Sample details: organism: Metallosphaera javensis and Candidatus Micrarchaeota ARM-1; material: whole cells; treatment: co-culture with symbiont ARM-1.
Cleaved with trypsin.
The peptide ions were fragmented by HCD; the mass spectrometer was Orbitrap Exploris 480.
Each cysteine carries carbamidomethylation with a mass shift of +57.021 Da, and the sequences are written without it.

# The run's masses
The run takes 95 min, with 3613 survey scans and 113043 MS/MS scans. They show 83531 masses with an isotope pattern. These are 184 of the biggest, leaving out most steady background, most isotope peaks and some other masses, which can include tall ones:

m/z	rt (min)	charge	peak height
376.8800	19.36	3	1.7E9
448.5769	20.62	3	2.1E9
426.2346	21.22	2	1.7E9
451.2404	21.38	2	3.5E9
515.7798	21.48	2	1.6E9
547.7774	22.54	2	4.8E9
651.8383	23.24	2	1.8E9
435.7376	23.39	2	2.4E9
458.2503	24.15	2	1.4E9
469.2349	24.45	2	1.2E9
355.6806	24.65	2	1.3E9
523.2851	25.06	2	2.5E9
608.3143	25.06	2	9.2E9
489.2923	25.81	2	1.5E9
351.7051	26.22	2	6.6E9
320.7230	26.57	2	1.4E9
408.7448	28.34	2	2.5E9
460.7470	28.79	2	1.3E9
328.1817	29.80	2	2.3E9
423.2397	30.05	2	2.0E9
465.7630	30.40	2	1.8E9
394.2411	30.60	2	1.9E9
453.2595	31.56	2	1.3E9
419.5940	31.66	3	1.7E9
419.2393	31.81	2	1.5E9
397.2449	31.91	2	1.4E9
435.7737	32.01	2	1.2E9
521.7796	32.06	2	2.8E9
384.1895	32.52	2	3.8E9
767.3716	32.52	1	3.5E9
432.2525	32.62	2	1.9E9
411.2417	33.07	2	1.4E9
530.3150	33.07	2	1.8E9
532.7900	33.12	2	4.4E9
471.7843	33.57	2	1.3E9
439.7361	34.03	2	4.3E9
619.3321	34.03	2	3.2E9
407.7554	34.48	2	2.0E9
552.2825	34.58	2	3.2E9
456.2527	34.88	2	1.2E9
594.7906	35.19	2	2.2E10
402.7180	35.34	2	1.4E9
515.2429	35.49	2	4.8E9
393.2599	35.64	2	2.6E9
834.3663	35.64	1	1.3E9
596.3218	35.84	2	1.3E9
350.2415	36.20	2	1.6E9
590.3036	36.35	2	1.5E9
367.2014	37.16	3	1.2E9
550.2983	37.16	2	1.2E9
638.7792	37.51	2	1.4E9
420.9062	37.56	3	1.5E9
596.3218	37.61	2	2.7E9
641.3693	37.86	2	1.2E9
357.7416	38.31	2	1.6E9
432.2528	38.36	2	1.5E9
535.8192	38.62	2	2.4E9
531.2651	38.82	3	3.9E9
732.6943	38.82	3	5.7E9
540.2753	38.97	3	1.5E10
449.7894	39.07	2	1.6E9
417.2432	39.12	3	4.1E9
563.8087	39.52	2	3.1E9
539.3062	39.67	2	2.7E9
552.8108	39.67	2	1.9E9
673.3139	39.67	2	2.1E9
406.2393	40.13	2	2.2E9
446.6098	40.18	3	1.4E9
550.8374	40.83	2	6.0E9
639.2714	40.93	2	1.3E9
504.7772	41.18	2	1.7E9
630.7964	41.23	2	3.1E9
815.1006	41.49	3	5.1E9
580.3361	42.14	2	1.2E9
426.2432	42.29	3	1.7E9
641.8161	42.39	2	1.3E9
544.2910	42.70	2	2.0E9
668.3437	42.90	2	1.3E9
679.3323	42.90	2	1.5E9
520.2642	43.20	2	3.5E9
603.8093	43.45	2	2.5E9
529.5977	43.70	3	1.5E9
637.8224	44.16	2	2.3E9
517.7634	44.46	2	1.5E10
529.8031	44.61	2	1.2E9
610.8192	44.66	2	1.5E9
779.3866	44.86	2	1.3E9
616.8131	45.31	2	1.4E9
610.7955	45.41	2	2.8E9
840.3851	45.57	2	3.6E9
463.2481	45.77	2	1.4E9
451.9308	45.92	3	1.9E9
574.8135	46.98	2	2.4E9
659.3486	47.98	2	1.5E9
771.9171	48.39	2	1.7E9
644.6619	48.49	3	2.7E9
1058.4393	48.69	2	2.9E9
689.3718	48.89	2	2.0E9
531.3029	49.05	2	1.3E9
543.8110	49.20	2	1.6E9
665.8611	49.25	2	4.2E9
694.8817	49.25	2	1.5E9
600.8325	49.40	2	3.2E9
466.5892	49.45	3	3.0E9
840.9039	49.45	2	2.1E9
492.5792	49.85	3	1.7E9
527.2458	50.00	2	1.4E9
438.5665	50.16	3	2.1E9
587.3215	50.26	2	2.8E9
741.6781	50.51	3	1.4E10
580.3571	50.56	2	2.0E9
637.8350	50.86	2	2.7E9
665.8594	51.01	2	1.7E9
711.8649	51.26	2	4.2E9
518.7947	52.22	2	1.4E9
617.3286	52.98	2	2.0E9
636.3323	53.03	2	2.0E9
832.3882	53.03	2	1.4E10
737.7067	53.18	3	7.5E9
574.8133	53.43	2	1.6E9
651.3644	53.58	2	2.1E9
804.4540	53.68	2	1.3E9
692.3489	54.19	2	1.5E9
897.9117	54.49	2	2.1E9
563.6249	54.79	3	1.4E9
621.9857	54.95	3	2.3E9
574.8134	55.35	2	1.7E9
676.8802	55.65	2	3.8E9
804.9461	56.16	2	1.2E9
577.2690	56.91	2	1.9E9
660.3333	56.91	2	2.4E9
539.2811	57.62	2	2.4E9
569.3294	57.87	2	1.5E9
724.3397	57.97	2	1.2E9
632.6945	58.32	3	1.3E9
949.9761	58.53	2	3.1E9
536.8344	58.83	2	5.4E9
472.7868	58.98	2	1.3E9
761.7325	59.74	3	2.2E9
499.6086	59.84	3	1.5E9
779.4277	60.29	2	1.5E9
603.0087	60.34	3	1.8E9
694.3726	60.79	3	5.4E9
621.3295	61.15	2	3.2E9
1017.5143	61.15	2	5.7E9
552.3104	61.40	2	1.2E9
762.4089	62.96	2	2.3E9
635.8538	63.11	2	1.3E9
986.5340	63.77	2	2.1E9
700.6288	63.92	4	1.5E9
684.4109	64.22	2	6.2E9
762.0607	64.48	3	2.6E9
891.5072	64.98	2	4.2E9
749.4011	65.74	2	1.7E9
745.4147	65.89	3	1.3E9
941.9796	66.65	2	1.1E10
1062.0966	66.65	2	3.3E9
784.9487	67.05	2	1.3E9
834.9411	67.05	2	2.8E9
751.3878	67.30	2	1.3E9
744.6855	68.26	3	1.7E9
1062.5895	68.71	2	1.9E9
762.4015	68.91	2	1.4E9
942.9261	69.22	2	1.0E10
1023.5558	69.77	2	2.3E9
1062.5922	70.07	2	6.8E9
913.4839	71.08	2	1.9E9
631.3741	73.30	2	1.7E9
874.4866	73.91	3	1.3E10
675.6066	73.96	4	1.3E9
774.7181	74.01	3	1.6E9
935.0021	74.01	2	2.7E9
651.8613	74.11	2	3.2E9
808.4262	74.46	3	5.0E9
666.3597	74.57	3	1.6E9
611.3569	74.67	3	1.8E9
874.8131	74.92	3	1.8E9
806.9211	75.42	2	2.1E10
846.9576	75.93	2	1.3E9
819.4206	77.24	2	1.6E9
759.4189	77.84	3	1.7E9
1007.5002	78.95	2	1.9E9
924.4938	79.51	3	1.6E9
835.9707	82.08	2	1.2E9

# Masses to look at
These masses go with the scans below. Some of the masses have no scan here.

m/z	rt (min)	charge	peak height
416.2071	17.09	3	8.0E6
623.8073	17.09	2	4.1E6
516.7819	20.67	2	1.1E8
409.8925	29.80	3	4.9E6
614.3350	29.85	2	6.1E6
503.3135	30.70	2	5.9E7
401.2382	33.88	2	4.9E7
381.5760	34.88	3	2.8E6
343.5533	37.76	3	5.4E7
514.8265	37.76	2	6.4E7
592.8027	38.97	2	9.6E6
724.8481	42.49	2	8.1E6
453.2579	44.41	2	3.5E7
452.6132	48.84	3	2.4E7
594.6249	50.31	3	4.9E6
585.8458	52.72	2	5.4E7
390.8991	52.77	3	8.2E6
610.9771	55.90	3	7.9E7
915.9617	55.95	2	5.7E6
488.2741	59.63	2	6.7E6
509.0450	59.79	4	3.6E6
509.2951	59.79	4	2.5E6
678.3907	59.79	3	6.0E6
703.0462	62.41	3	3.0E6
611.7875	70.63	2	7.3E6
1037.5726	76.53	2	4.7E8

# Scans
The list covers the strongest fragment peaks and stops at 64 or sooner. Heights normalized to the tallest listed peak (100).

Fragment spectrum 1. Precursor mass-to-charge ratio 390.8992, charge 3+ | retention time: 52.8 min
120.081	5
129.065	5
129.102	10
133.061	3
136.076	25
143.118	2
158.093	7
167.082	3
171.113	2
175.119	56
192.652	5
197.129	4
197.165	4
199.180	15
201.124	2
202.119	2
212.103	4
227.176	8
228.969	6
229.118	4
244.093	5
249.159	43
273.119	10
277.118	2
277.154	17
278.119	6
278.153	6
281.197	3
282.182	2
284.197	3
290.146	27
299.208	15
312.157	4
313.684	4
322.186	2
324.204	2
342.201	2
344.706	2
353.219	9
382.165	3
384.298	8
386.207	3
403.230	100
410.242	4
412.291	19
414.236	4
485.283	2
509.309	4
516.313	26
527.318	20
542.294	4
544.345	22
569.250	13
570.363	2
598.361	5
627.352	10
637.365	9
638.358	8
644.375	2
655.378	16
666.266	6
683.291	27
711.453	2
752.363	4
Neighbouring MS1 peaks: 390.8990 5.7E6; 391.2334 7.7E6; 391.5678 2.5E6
Rank 1: KGLIDQILDR 0.99
Fragment ions: 143.118 GL-CO internal, 158.093 y1-NH3, 171.113 GL internal, 175.119 y1, 199.180 LI-CO internal, 201.124 ID-CO internal, 202.119 y3(2+), 227.176 LI internal, 229.118 ID internal, 244.093 DQ internal, 273.119 y2-NH3, 281.197 b3-H2O, 282.182 b3-NH3, 284.197 GLI internal, 290.146 y2, 299.208 b3, 313.684 y5-H2O(2+), 342.201 LID internal, 384.298 a4, 386.207 y3-NH3, 403.230 y3, 412.291 b4, 509.309 b5-H2O, 516.313 y4, 527.318 b5, 627.352 y5-NH3, 637.365 b6-H2O, 644.375 y5, 655.378 b6

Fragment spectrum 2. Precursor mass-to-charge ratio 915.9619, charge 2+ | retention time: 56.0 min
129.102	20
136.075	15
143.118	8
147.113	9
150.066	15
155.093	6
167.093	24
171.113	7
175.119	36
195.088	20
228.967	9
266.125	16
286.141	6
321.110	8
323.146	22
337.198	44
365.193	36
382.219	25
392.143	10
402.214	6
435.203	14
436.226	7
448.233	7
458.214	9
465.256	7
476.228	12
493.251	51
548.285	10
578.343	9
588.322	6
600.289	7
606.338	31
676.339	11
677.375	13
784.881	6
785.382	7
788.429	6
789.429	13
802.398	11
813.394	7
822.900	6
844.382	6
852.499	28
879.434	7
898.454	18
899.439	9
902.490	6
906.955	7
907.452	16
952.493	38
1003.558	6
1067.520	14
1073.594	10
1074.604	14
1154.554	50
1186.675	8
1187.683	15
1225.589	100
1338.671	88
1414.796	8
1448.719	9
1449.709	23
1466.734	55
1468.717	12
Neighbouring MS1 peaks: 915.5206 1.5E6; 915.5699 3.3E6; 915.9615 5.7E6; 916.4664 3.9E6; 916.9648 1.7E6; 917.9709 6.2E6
Rank 1: GLGHQIASDYLQIMER 0.99
Fragment ions: 136.075 imm Y, 143.118 a2, 167.093 GH-CO internal, 171.113 b2, 175.119 y1, 195.088 GH internal, 266.125 HQ internal, 323.146 GHQ internal, 337.198 a4, 365.193 b4, 435.203 y3, 465.256 a5, 476.228 b5-NH3, 493.251 b5, 548.285 y4, 578.343 a6, 588.322 b6-H2O, 606.338 b6, 676.339 y5, 677.375 b7, 789.429 y6, 802.398 y13(2+), 879.434 b9, 906.955 precursor-H2O(2+), 907.452 precursor-NH3(2+), 952.493 y7, 1067.520 y8, 1154.554 y9, 1225.589 y10, 1338.671 y11, 1448.719 y12-H2O, 1449.709 y12-NH3, 1466.734 y12

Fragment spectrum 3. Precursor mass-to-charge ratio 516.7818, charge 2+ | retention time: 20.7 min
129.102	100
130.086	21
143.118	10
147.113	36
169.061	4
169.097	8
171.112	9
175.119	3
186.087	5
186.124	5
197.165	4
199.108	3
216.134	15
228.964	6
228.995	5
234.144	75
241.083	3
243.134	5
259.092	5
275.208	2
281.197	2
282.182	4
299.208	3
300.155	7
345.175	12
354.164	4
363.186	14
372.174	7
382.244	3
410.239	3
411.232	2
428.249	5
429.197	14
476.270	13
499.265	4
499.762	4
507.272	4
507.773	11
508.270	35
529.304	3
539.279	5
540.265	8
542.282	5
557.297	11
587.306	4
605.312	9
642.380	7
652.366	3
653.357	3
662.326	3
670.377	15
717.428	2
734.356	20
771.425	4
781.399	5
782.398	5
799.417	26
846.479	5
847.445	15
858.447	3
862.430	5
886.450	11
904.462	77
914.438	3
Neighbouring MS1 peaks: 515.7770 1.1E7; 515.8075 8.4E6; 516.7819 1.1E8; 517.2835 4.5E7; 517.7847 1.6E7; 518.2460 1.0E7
Rank 1: KGLEEIESK 0.99
Fragment ions: 129.102 y1-H2O, 130.086 y1-NH3, 143.118 GL-CO internal, 147.113 y1, 169.097 b2-NH3, 171.112 GL internal, 186.124 b2, 216.134 y2-H2O, 234.144 y2, 241.083 EE-H2O internal, 243.134 LE internal, 259.092 EE internal, 281.197 b3-H2O, 282.182 b3-NH3, 299.208 b3, 300.155 GLE internal, 345.175 y3-H2O, 354.164 LEE-H2O internal, 363.186 y3, 372.174 LEE internal, 410.239 b4-H2O, 428.249 b4, 429.197 GLEE internal, 476.270 y4, 507.773 precursor-H2O(2+), 508.270 precursor-NH3(2+), 539.279 b5-H2O, 540.265 b5-NH3, 557.297 b5, 587.306 y5-H2O, 605.312 y5, 642.380 a6, 652.366 b6-H2O, 653.357 b6-NH3, 670.377 b6, 734.356 y6, 771.425 a7, 781.399 b7-H2O, 782.398 b7-NH3, 799.417 b7, 847.445 y7, 886.450 b8, 904.462 y8

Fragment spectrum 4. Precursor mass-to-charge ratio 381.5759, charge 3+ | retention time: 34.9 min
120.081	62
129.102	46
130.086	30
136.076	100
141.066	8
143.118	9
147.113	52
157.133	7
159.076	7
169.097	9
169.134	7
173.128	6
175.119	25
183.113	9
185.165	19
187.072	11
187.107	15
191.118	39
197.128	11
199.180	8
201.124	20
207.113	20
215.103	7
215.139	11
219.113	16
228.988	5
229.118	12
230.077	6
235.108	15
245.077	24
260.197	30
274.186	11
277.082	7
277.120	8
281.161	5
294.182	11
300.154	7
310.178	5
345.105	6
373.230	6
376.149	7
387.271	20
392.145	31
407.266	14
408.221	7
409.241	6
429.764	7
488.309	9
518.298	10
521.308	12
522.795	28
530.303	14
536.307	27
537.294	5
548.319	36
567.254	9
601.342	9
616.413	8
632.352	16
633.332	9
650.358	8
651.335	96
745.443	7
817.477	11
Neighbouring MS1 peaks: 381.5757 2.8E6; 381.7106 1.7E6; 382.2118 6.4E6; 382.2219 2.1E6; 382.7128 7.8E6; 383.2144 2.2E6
Rank 1: IVISLKDNIK 0.90
Fragment ions: 129.102 y1-H2O, 130.086 y1-NH3, 147.113 y1, 185.165 a2, 260.197 y2, 409.241 y7(2+), 817.477 y7

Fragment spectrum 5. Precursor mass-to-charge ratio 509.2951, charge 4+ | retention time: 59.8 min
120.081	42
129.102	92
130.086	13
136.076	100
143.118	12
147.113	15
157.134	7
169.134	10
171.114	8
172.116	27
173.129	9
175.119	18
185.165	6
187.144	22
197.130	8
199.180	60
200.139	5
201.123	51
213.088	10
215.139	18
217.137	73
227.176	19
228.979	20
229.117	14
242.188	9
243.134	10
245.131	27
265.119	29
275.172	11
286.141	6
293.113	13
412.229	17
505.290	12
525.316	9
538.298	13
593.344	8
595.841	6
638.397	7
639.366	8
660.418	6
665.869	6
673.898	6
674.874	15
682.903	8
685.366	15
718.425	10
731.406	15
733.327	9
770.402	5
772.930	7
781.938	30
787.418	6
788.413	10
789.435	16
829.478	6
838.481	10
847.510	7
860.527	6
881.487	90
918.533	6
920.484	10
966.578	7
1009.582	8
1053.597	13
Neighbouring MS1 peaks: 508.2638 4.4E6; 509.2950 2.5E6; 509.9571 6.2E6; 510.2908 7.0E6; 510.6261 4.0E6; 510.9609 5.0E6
Rank 1: MLLLTLASHSSLQILHGAK with an M+1 precursor 0.99
Fragment ions: 129.102 y1-H2O, 130.086 y1-NH3, 147.113 y1, 200.139 y2-H2O, 201.123 y2-NH3, 217.137 a2, 245.131 b2, 275.172 y3, 412.229 y4, 525.316 y5, 595.841 y11(2+), 638.397 y6, 665.869 y13-H2O(2+), 674.874 y13(2+), 731.406 y14(2+), 772.930 y15-H2O(2+), 781.938 y15(2+), 829.478 y16-H2O(2+), 838.481 y16(2+), 966.578 y9, 1053.597 y10

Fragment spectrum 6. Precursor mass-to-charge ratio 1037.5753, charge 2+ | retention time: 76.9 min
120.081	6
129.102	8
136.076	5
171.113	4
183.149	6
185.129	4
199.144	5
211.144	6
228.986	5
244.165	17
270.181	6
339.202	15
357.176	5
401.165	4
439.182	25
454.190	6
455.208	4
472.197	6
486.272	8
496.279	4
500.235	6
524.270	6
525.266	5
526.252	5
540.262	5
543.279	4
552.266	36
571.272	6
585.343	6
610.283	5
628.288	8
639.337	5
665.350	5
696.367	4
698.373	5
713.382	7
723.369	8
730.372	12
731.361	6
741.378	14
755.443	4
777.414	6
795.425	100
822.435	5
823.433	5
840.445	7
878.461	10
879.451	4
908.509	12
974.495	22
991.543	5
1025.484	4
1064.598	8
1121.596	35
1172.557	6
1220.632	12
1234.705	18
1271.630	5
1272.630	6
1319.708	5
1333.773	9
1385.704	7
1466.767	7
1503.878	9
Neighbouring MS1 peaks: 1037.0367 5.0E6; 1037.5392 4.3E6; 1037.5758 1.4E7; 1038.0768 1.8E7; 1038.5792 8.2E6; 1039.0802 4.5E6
Rank 1: AGLDDVGLVLGGVIPPEDIPK 0.99
Fragment ions: 129.102 y1-H2O, 171.113 GL internal, 183.149 IP-CO internal, 211.144 IP internal, 244.165 y2, 270.181 VGL internal, 357.176 b4, 401.165 GLDD internal, 439.182 PPED internal, 454.190 b5-H2O, 543.279 a6, 552.266 PPEDI internal, 571.272 b6, 610.283 b7-H2O, 628.288 b7, 698.373 y6, 713.382 a8, 723.369 b8-H2O, 741.378 b8, 777.414 y7-H2O, 795.425 y7, 822.435 b9-H2O, 823.433 b9-H2O M+1, 840.445 b9, 908.509 y8, 1064.598 y10, 1234.705 y12, 1333.773 y13, 1503.878 y15

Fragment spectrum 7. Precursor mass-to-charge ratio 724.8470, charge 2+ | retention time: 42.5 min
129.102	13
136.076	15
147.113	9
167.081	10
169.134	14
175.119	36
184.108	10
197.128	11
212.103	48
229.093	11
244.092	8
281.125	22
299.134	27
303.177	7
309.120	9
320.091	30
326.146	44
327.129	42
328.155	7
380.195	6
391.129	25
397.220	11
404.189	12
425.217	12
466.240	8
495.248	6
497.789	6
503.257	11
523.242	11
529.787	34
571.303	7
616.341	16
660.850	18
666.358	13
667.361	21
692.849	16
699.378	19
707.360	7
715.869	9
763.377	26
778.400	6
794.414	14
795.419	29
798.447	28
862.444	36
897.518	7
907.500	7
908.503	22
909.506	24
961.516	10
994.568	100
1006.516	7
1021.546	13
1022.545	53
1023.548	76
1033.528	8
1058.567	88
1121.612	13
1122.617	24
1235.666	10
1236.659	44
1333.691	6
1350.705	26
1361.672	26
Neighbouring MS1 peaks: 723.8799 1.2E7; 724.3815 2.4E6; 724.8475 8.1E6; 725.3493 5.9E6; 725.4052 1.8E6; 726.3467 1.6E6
Rank 1: SN(deam)GMPVVM(ox)LVNDR 0.98
Fragment ions: 175.119 y1, 391.129 b4, 404.189 y3, 497.789 y9-CH4SO(2+), 503.257 y4, 529.787 y9(2+), 616.341 y5, 692.849 precursor-CH4SO(2+), 699.378 y6-CH4SO, 763.377 y6, 798.447 y7-CH4SO, 862.444 y7, 897.518 y8-CH4SO, 961.516 y8, 994.568 y9-CH4SO, 1058.567 y9

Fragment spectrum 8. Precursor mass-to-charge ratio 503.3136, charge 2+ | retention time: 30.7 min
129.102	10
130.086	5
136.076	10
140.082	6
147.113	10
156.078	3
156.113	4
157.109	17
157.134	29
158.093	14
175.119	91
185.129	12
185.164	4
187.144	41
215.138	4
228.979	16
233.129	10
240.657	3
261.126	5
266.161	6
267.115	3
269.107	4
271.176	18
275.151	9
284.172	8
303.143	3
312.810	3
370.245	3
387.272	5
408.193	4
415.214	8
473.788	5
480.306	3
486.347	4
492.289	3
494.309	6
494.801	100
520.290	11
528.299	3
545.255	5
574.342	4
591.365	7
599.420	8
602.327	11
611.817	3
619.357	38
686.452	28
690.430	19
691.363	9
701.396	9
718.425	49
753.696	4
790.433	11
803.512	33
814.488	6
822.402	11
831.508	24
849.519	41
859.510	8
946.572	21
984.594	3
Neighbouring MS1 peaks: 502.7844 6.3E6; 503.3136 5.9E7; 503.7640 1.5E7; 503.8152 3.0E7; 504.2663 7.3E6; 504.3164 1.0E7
Rank 1: RYSIVVIR 0.99
Fragment ions: 136.076 imm Y, 157.109 y1-H2O, 158.093 y1-NH3, 175.119 y1, 271.176 y2-NH3, 303.143 b2-NH3, 370.245 y3-NH3, 387.272 y3, 494.309 precursor-H2O(2+), 494.801 precursor-NH3(2+), 520.290 b4, 591.365 a5, 599.420 y5, 602.327 b5-NH3, 619.357 b5, 686.452 y6, 690.430 a6, 701.396 b6-NH3, 718.425 b6, 803.512 a7, 814.488 b7-NH3, 831.508 b7, 849.519 y7

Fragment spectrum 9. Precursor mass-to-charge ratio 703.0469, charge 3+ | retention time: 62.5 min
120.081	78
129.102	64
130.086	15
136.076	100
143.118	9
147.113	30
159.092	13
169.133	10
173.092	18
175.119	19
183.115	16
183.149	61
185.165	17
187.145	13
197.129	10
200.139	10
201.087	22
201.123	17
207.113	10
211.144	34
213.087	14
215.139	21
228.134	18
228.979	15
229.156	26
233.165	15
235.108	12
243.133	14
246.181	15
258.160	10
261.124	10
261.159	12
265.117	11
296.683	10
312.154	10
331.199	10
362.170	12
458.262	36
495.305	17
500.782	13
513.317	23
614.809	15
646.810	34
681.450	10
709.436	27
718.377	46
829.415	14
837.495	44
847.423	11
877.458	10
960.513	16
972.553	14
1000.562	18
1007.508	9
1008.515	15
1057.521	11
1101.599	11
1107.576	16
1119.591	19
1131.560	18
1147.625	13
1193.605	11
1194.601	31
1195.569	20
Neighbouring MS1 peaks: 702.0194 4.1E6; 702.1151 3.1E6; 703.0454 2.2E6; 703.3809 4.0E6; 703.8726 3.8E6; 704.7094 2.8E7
Rank 1: RVAVSPVQYFLEPYPDVK 0.99
Fragment ions: 120.081 b2-NH3(2+), 129.102 y1-H2O, 130.086 y1-NH3, 136.076 imm Y, 147.113 y1, 169.133 PV-CO internal, 197.129 PV internal, 200.139 VQ-CO internal, 213.087 PD internal, 215.139 LE-CO internal, 228.134 VQ internal, 229.156 y2-NH3, 233.165 FL-CO internal, 243.133 LE internal, 246.181 y2, 261.124 PY internal, 261.159 FL internal, 296.683 b6-H2O(2+), 312.154 PDV internal, 458.262 y4, 495.305 b5-H2O, 500.782 b9(2+), 513.317 b5, 709.436 b7, 718.377 y6, 829.415 y7-H2O, 837.495 b8, 847.423 y7, 960.513 y8, 1000.562 b9, 1107.576 y9, 1147.625 b10

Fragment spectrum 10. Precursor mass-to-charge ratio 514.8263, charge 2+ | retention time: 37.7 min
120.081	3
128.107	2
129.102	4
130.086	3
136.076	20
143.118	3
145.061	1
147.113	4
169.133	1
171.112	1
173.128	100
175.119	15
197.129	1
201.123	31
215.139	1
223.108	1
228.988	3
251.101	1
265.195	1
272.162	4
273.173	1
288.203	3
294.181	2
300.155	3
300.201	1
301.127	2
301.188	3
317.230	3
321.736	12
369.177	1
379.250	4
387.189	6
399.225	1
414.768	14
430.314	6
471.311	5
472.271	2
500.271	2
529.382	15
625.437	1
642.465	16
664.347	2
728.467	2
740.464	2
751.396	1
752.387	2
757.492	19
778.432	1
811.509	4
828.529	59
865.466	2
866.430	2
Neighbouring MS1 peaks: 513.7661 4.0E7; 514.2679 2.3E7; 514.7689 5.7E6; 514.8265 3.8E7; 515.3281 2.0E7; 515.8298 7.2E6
Rank 1: SIADIVIK(me)R 0.90
Fragment ions: 173.128 a2, 175.119 y1, 201.123 b2, 265.195 y4(2+), 272.162 b3, 300.155 IAD internal, 300.201 y2-NH3, 317.230 y2, 321.736 y5(2+), 369.177 b4-H2O, 379.250 y6(2+), 387.189 b4, 399.225 ADIV internal, 414.768 y7(2+), 430.314 y3, 471.311 y8(2+), 500.271 b5, 529.382 y4, 625.437 y5-NH3, 642.465 y5, 740.464 y6-NH3, 757.492 y6, 811.509 y7-NH3, 828.529 y7

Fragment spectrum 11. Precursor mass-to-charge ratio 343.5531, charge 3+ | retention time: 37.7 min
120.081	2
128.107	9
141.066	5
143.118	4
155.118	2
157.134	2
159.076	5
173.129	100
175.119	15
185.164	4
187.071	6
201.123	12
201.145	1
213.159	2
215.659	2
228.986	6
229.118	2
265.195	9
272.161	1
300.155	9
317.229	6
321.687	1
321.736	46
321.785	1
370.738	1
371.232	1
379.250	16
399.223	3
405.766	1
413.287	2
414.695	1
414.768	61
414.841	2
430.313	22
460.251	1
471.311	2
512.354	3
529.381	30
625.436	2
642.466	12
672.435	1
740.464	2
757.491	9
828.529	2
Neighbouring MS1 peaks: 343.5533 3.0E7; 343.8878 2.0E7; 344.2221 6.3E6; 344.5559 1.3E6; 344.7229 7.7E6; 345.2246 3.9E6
The same neutral mass as scan 10, at another charge and at about the same time. The peaks in common include scan 10's y4(2+), y5, y5(2+), y6, y6(2+), y7, y7(2+) and y8(2+).
Rank 1: SIADIVIK(me)R 0.90
Fragment ions: 159.076 AD-CO internal, 173.129 a2, 175.119 y1, 185.164 IV-CO internal, 187.071 AD internal, 201.123 b2, 213.159 IV internal, 215.659 y3(2+), 229.118 DI internal, 265.195 y4(2+), 272.161 b3, 300.155 IAD internal, 317.229 y2, 321.736 y5(2+), 370.738 y6-NH3(2+), 379.250 y6(2+), 399.223 ADIV internal, 405.766 y7-H2O(2+), 413.287 y3-NH3, 414.768 y7(2+), 430.313 y3, 471.311 y8(2+), 512.354 y4-NH3, 529.381 y4, 625.436 y5-NH3, 642.466 y5, 740.464 y6-NH3, 757.491 y6, 828.529 y7

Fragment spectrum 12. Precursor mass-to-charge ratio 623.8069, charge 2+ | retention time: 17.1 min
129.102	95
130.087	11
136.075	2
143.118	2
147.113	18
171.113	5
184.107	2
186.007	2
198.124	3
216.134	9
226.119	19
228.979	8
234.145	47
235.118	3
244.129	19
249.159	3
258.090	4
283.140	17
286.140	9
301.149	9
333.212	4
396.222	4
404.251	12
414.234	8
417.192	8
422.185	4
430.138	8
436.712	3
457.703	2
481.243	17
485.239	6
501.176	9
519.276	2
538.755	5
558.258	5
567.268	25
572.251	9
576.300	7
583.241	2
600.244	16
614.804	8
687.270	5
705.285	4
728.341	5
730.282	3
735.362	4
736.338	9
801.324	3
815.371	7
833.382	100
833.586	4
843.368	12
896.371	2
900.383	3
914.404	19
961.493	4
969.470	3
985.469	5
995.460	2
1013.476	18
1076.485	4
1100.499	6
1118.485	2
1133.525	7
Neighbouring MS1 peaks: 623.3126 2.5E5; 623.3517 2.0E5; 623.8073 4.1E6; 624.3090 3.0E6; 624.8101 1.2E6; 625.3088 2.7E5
Rank 1: IGDKPCGDAVSK 0.99
Fragment ions: 129.102 y1-H2O, 130.087 y1-NH3, 143.118 a2, 147.113 y1, 171.113 b2, 216.134 y2-H2O, 234.145 y2, 244.129 DK internal, 258.090 PC internal, 286.140 b3, 301.149 GDK internal, 333.212 y3, 396.222 b4-H2O, 404.251 y4, 414.234 b4, 417.192 y8(2+), 422.185 b8(2+), 430.138 PCGD internal, 457.703 b9(2+), 481.243 y9(2+), 501.176 PCGDA internal, 519.276 y5, 538.755 y10(2+), 558.258 y11-H2O(2+), 567.268 y11(2+), 576.300 y6, 600.244 PCGDAV internal, 614.804 precursor-H2O(2+), 728.341 b7, 736.338 y7, 815.371 y8-H2O, 833.382 y8, 843.368 b8, 914.404 b9, 995.460 b10-H2O, 1013.476 b10, 1100.499 b11, 1133.525 y11

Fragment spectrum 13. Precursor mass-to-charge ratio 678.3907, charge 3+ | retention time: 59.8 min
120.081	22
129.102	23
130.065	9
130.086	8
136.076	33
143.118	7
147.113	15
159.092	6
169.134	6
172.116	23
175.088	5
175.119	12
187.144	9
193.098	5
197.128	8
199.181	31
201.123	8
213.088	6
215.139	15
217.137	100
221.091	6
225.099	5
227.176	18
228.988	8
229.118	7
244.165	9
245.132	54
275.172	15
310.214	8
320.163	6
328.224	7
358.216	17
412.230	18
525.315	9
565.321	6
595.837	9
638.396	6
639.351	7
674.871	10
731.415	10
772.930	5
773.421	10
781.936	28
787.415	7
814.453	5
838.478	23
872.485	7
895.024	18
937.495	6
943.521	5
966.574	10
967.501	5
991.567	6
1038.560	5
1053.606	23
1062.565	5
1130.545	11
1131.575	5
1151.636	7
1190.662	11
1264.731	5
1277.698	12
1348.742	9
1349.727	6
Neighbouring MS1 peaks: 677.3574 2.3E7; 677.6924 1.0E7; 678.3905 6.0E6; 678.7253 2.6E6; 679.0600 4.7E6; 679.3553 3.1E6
Rank 1: MLLLTLASHSSLQILHGAK 0.99
Fragment ions: 129.102 y1-H2O, 130.086 y1-NH3, 147.113 y1, 187.144 LT-CO internal, 197.128 LT-H2O internal, 199.181 LL-CO internal, 201.123 y2-NH3, 215.139 LT internal, 217.137 a2, 225.099 SH internal, 227.176 LL internal, 245.132 b2, 275.172 y3, 310.214 LLT-H2O internal, 328.224 LLT internal, 358.216 b3, 412.230 y4, 525.315 y5, 595.837 y11(2+), 638.396 y6, 639.351 y12(2+), 674.871 y13(2+), 731.415 y14(2+), 772.930 y15-H2O(2+), 773.421 y15-NH3(2+), 781.936 y15(2+), 838.478 y16(2+), 895.024 y17(2+), 966.574 y9, 1053.606 y10, 1190.662 y11, 1277.698 y12, 1348.742 y13

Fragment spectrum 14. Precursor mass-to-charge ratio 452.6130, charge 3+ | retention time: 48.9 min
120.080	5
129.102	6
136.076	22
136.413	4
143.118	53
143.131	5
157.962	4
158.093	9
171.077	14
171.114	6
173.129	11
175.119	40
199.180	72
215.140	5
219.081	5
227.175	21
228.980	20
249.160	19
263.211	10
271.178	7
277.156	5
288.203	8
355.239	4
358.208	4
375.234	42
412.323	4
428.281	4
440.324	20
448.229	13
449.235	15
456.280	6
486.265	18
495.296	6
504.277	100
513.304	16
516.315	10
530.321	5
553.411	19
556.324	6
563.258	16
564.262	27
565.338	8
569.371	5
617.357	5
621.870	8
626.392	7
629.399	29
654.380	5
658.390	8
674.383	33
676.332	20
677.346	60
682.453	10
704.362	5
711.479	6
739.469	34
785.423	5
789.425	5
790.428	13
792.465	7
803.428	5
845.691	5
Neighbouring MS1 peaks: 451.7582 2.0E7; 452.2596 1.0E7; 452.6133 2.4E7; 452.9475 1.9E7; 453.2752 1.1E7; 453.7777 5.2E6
Rank 1: LIK(me)ALEGIESLR 0.90
Fragment ions: 143.118 GI-CO internal, 158.093 y1-NH3, 171.114 GI internal, 175.119 y1, 199.180 a2, 227.175 b2, 271.178 y2-NH3, 288.203 y2, 358.208 y3-NH3, 375.234 y3, 440.324 b4, 456.280 K(me)ALE internal, 486.265 y4-H2O, 504.277 y4, 553.411 b5, 556.324 y10-H2O(2+), 565.338 y10(2+), 617.357 y5, 621.870 y11(2+), 674.383 y6, 682.453 b6, 711.479 a7, 739.469 b7, 785.423 y7-H2O, 803.428 y7

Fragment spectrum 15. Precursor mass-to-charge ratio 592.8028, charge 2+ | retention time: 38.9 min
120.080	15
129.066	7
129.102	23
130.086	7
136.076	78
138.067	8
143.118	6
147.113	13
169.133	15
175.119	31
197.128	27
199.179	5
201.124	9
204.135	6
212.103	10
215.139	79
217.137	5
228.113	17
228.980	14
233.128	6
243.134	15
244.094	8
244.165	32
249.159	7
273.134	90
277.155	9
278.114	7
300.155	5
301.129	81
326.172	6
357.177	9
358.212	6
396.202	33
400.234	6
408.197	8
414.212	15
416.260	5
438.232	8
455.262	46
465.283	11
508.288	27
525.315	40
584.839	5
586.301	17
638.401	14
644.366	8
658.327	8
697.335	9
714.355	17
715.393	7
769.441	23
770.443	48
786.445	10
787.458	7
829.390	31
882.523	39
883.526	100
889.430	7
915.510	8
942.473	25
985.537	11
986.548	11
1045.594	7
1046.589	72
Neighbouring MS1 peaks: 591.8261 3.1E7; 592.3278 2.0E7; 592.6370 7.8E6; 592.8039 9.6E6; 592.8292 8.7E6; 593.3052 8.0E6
Rank 1: EILDQMPNPK 0.99
Fragment ions: 129.102 y1-H2O, 130.086 y1-NH3, 147.113 y1, 215.139 a2, 243.134 b2, 244.165 y2, 357.177 LDQ internal, 358.212 y3, 438.232 y4-NH3, 455.262 y4, 586.301 y5, 697.335 y6-NH3, 714.355 y6, 829.390 y7, 942.473 y8

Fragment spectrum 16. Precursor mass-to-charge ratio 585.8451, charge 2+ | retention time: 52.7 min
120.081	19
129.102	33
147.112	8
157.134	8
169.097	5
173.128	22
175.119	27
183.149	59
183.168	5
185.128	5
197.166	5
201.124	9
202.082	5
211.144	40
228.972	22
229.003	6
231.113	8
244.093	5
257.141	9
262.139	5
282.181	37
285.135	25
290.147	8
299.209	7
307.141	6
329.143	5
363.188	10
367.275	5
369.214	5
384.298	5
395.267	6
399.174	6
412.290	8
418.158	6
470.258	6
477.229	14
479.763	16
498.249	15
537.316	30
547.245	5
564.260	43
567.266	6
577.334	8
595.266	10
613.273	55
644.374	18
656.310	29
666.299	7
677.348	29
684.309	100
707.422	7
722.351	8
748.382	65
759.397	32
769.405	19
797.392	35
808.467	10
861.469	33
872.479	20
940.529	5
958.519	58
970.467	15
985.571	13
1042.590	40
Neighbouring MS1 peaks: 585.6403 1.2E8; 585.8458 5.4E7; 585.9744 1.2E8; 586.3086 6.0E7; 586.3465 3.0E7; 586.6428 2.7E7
The same neutral mass as scan 1, at another charge and at about the same time. Recurring here: that scan's b3, b4, y1, y2 and y5.
Rank 1: KGLIDQILDR 0.99
Fragment ions: 169.097 b2-NH3, 175.119 y1, 282.181 b3-NH3, 290.147 y2, 299.209 b3, 384.298 a4, 395.267 b4-NH3, 412.290 b4, 577.334 precursor-NH3(2+), 644.374 y5, 759.397 y6, 872.479 y7, 985.571 y8, 1042.590 y9

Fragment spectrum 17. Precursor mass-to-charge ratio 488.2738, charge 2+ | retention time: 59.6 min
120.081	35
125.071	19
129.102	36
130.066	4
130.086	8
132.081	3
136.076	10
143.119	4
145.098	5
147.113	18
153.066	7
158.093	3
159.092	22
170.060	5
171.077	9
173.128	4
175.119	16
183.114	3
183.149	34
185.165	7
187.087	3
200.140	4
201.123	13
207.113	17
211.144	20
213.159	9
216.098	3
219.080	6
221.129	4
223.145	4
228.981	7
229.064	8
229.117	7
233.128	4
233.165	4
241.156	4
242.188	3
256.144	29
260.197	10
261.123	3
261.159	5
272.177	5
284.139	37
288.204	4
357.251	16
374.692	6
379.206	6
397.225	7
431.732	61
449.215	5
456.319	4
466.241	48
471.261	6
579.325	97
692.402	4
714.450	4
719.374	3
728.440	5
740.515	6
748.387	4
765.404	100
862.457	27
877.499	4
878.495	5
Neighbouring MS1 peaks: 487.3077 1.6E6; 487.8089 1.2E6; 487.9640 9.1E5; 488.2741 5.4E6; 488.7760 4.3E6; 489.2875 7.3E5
Rank 1: LPWLSGFR 0.99
Fragment ions: 120.081 imm F, 158.093 y1-NH3, 159.092 imm W, 173.128 LS-CO internal, 175.119 y1, 183.114 LS-H2O internal, 183.149 a2, 201.123 LS internal, 211.144 b2, 256.144 PW-CO internal, 284.139 PW internal, 374.692 y6-NH3(2+), 379.206 y3, 397.225 b3, 431.732 y7(2+), 449.215 y4-NH3, 466.241 y4, 579.325 y5, 765.404 y6, 862.457 y7

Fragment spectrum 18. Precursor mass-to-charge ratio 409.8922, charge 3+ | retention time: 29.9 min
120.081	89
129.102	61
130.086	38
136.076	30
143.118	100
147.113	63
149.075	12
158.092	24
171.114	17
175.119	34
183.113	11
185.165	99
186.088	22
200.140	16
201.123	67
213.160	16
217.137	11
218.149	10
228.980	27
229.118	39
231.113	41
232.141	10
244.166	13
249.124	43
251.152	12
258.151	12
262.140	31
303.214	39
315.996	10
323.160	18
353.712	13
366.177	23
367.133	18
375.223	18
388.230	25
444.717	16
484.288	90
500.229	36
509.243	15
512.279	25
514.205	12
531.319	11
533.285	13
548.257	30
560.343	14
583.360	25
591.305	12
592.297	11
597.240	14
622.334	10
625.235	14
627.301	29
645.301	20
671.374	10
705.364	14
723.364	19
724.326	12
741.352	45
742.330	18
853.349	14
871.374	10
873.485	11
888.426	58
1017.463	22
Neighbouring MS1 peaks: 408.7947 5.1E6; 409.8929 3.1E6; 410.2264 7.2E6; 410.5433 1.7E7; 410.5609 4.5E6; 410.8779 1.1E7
Rank 1: RVLDVPCGVGR 0.99
Fragment ions: 120.081 b2-NH3(2+), 158.092 y1-NH3, 175.119 y1, 232.141 y2, 323.160 y6(2+), 388.230 y4, 484.288 b4, 548.257 y5, 583.360 b5

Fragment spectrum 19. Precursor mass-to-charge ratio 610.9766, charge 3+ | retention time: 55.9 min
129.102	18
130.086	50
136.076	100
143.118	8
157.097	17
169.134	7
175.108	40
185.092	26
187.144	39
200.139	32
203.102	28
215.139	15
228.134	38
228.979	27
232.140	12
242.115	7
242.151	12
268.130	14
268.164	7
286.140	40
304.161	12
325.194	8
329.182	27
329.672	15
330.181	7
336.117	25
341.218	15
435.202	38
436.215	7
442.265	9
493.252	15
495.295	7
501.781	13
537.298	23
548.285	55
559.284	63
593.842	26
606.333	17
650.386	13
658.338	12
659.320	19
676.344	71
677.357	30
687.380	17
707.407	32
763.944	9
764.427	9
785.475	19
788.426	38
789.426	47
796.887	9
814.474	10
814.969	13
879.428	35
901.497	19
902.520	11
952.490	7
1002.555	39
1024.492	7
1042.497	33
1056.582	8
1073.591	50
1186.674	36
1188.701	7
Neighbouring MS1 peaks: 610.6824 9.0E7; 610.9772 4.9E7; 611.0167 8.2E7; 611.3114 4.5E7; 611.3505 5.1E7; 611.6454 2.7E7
Same neutral mass as scan 2, in a different charge state and at about the same time. Shared peaks include scan 2's b5, b6, b9, y3, y4, y5, y6 and y7.
Rank 1: GLGHQIASDYLQIMER 0.99
Fragment ions: 136.076 imm Y, 143.118 a2, 200.139 a3, 228.134 b3, 304.161 y2, 329.672 y5-H2O(2+), 330.181 b7-H2O(2+), 435.202 y3, 493.252 b5, 548.285 y4, 606.333 b6, 658.338 y5-H2O, 659.320 y5-NH3, 676.344 y5, 789.426 y6, 879.428 b9, 952.490 y7, 1042.497 b10

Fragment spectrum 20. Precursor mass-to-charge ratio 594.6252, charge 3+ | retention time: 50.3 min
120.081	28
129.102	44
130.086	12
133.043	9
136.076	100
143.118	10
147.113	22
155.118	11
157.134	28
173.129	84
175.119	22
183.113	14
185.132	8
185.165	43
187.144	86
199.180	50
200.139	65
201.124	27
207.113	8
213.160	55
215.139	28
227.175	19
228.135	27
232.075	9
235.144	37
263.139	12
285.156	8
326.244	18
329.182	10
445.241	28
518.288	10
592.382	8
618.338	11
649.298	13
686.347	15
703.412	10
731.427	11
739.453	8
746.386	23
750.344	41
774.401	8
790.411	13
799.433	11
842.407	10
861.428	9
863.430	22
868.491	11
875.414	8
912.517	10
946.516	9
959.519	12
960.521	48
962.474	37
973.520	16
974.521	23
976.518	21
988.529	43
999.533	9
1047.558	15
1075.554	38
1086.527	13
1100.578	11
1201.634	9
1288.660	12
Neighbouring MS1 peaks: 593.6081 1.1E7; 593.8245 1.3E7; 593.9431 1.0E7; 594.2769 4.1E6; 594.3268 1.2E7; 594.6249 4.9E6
Rank 1: VYACSTTMEFFGLKK 0.99
Fragment ions: 120.081 imm F, 129.102 y1-H2O, 130.086 y1-NH3, 133.043 imm C(cam), 136.076 imm Y, 147.113 y1, 235.144 a2, 263.139 b2, 592.382 y5, 739.453 y6, 868.491 y7, 999.533 y8, 1100.578 y9, 1201.634 y10, 1288.660 y11

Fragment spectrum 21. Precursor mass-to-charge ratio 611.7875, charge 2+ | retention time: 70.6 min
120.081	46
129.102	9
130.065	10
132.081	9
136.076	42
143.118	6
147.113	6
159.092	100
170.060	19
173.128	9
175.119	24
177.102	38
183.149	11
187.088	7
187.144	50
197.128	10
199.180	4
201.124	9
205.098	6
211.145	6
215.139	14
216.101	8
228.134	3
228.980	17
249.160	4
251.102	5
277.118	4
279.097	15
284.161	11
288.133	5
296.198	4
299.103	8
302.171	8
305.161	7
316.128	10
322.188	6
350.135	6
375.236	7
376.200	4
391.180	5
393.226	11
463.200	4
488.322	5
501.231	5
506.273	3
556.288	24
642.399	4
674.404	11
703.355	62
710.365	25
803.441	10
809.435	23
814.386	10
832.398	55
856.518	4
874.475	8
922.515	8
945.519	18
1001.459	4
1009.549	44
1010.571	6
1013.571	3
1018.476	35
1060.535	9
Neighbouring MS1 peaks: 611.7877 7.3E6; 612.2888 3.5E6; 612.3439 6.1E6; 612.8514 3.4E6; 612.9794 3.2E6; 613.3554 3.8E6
Rank 1: GFWEFYAFR 0.99
Fragment ions: 120.081 imm F, 136.076 imm Y, 159.092 imm W, 175.119 y1, 177.102 a2, 187.088 b2-H2O, 205.098 b2, 277.118 EF internal, 288.133 WE-CO internal, 305.161 y2-NH3, 316.128 WE internal, 322.188 y2, 376.200 y3-NH3, 391.180 b3, 393.226 y3, 463.200 FWE internal, 501.231 y7-NH3(2+), 556.288 y4, 703.355 y5, 814.386 y6-H2O, 832.398 y6, 1001.459 y7-NH3, 1018.476 y7

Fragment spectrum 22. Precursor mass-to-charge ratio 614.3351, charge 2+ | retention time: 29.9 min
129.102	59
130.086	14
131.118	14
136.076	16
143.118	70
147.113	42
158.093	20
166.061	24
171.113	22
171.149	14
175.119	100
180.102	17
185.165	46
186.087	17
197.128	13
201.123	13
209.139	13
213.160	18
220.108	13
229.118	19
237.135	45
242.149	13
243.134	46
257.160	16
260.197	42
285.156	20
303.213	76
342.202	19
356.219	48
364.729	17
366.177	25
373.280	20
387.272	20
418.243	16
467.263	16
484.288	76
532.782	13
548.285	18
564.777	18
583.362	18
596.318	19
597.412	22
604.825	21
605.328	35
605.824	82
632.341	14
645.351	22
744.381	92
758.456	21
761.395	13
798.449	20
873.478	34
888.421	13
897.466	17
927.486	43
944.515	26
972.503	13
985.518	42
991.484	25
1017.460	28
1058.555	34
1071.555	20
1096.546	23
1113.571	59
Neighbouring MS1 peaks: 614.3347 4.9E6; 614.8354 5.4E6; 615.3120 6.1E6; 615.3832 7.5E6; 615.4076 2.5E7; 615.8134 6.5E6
The same neutral mass as scan 18, at another charge and at about the same time. The peaks in common include that scan's b4, b5 and y1.
Rank 1: RVLDVPCGVGR 0.99
Fragment ions: 158.093 y1-NH3, 175.119 y1, 467.263 b4-NH3, 484.288 b4, 583.362 b5, 605.328 precursor-H2O(2+), 605.824 precursor-NH3(2+), 744.381 y7, 897.466 b8, 972.503 y9, 1071.555 y10

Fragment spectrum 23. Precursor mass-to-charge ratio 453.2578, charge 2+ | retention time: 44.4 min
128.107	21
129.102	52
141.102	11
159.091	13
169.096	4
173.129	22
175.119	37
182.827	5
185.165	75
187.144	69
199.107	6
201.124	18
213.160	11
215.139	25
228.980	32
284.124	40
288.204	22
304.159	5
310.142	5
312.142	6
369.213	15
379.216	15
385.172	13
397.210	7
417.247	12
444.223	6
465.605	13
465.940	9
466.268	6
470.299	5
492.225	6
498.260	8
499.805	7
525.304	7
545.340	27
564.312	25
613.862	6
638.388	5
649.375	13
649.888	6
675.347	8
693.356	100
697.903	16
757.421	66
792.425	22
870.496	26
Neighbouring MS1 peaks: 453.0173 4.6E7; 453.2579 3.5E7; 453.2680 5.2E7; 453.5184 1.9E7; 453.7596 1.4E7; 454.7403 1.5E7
Rank 1: LVEFLER 0.99
Fragment ions: 175.119 y1, 185.165 a2, 213.160 b2, 304.159 y2, 417.247 y3, 564.312 y4, 675.347 y5-H2O, 693.356 y5, 792.425 y6

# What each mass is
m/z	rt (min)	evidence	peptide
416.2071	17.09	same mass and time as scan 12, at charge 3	IGDKPCGDAVSK
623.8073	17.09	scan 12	IGDKPCGDAVSK
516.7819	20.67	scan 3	KGLEEIESK
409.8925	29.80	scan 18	RVLDVPCGVGR
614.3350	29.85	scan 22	RVLDVPCGVGR
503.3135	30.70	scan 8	RYSIVVIR
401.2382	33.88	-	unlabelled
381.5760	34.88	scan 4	IVISLKDNIK
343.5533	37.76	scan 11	SIADIVIK(me)R
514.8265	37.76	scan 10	SIADIVIK(me)R
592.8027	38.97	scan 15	EILDQMPNPK
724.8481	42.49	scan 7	SN(deam)GMPVVM(ox)LVNDR
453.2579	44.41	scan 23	LVEFLER
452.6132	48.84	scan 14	LIK(me)ALEGIESLR
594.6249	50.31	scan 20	VYACSTTMEFFGLKK
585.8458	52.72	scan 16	KGLIDQILDR
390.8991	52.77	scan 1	KGLIDQILDR
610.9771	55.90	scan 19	GLGHQIASDYLQIMER
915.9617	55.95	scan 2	GLGHQIASDYLQIMER
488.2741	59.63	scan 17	LPWLSGFR
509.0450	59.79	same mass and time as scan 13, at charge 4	MLLLTLASHSSLQILHGAK
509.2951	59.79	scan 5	MLLLTLASHSSLQILHGAK with an M+1 precursor
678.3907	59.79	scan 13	MLLLTLASHSSLQILHGAK
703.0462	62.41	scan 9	RVAVSPVQYFLEPYPDVK
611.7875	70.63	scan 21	GFWEFYAFR
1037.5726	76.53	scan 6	AGLDDVGLVLGGVIPPEDIPK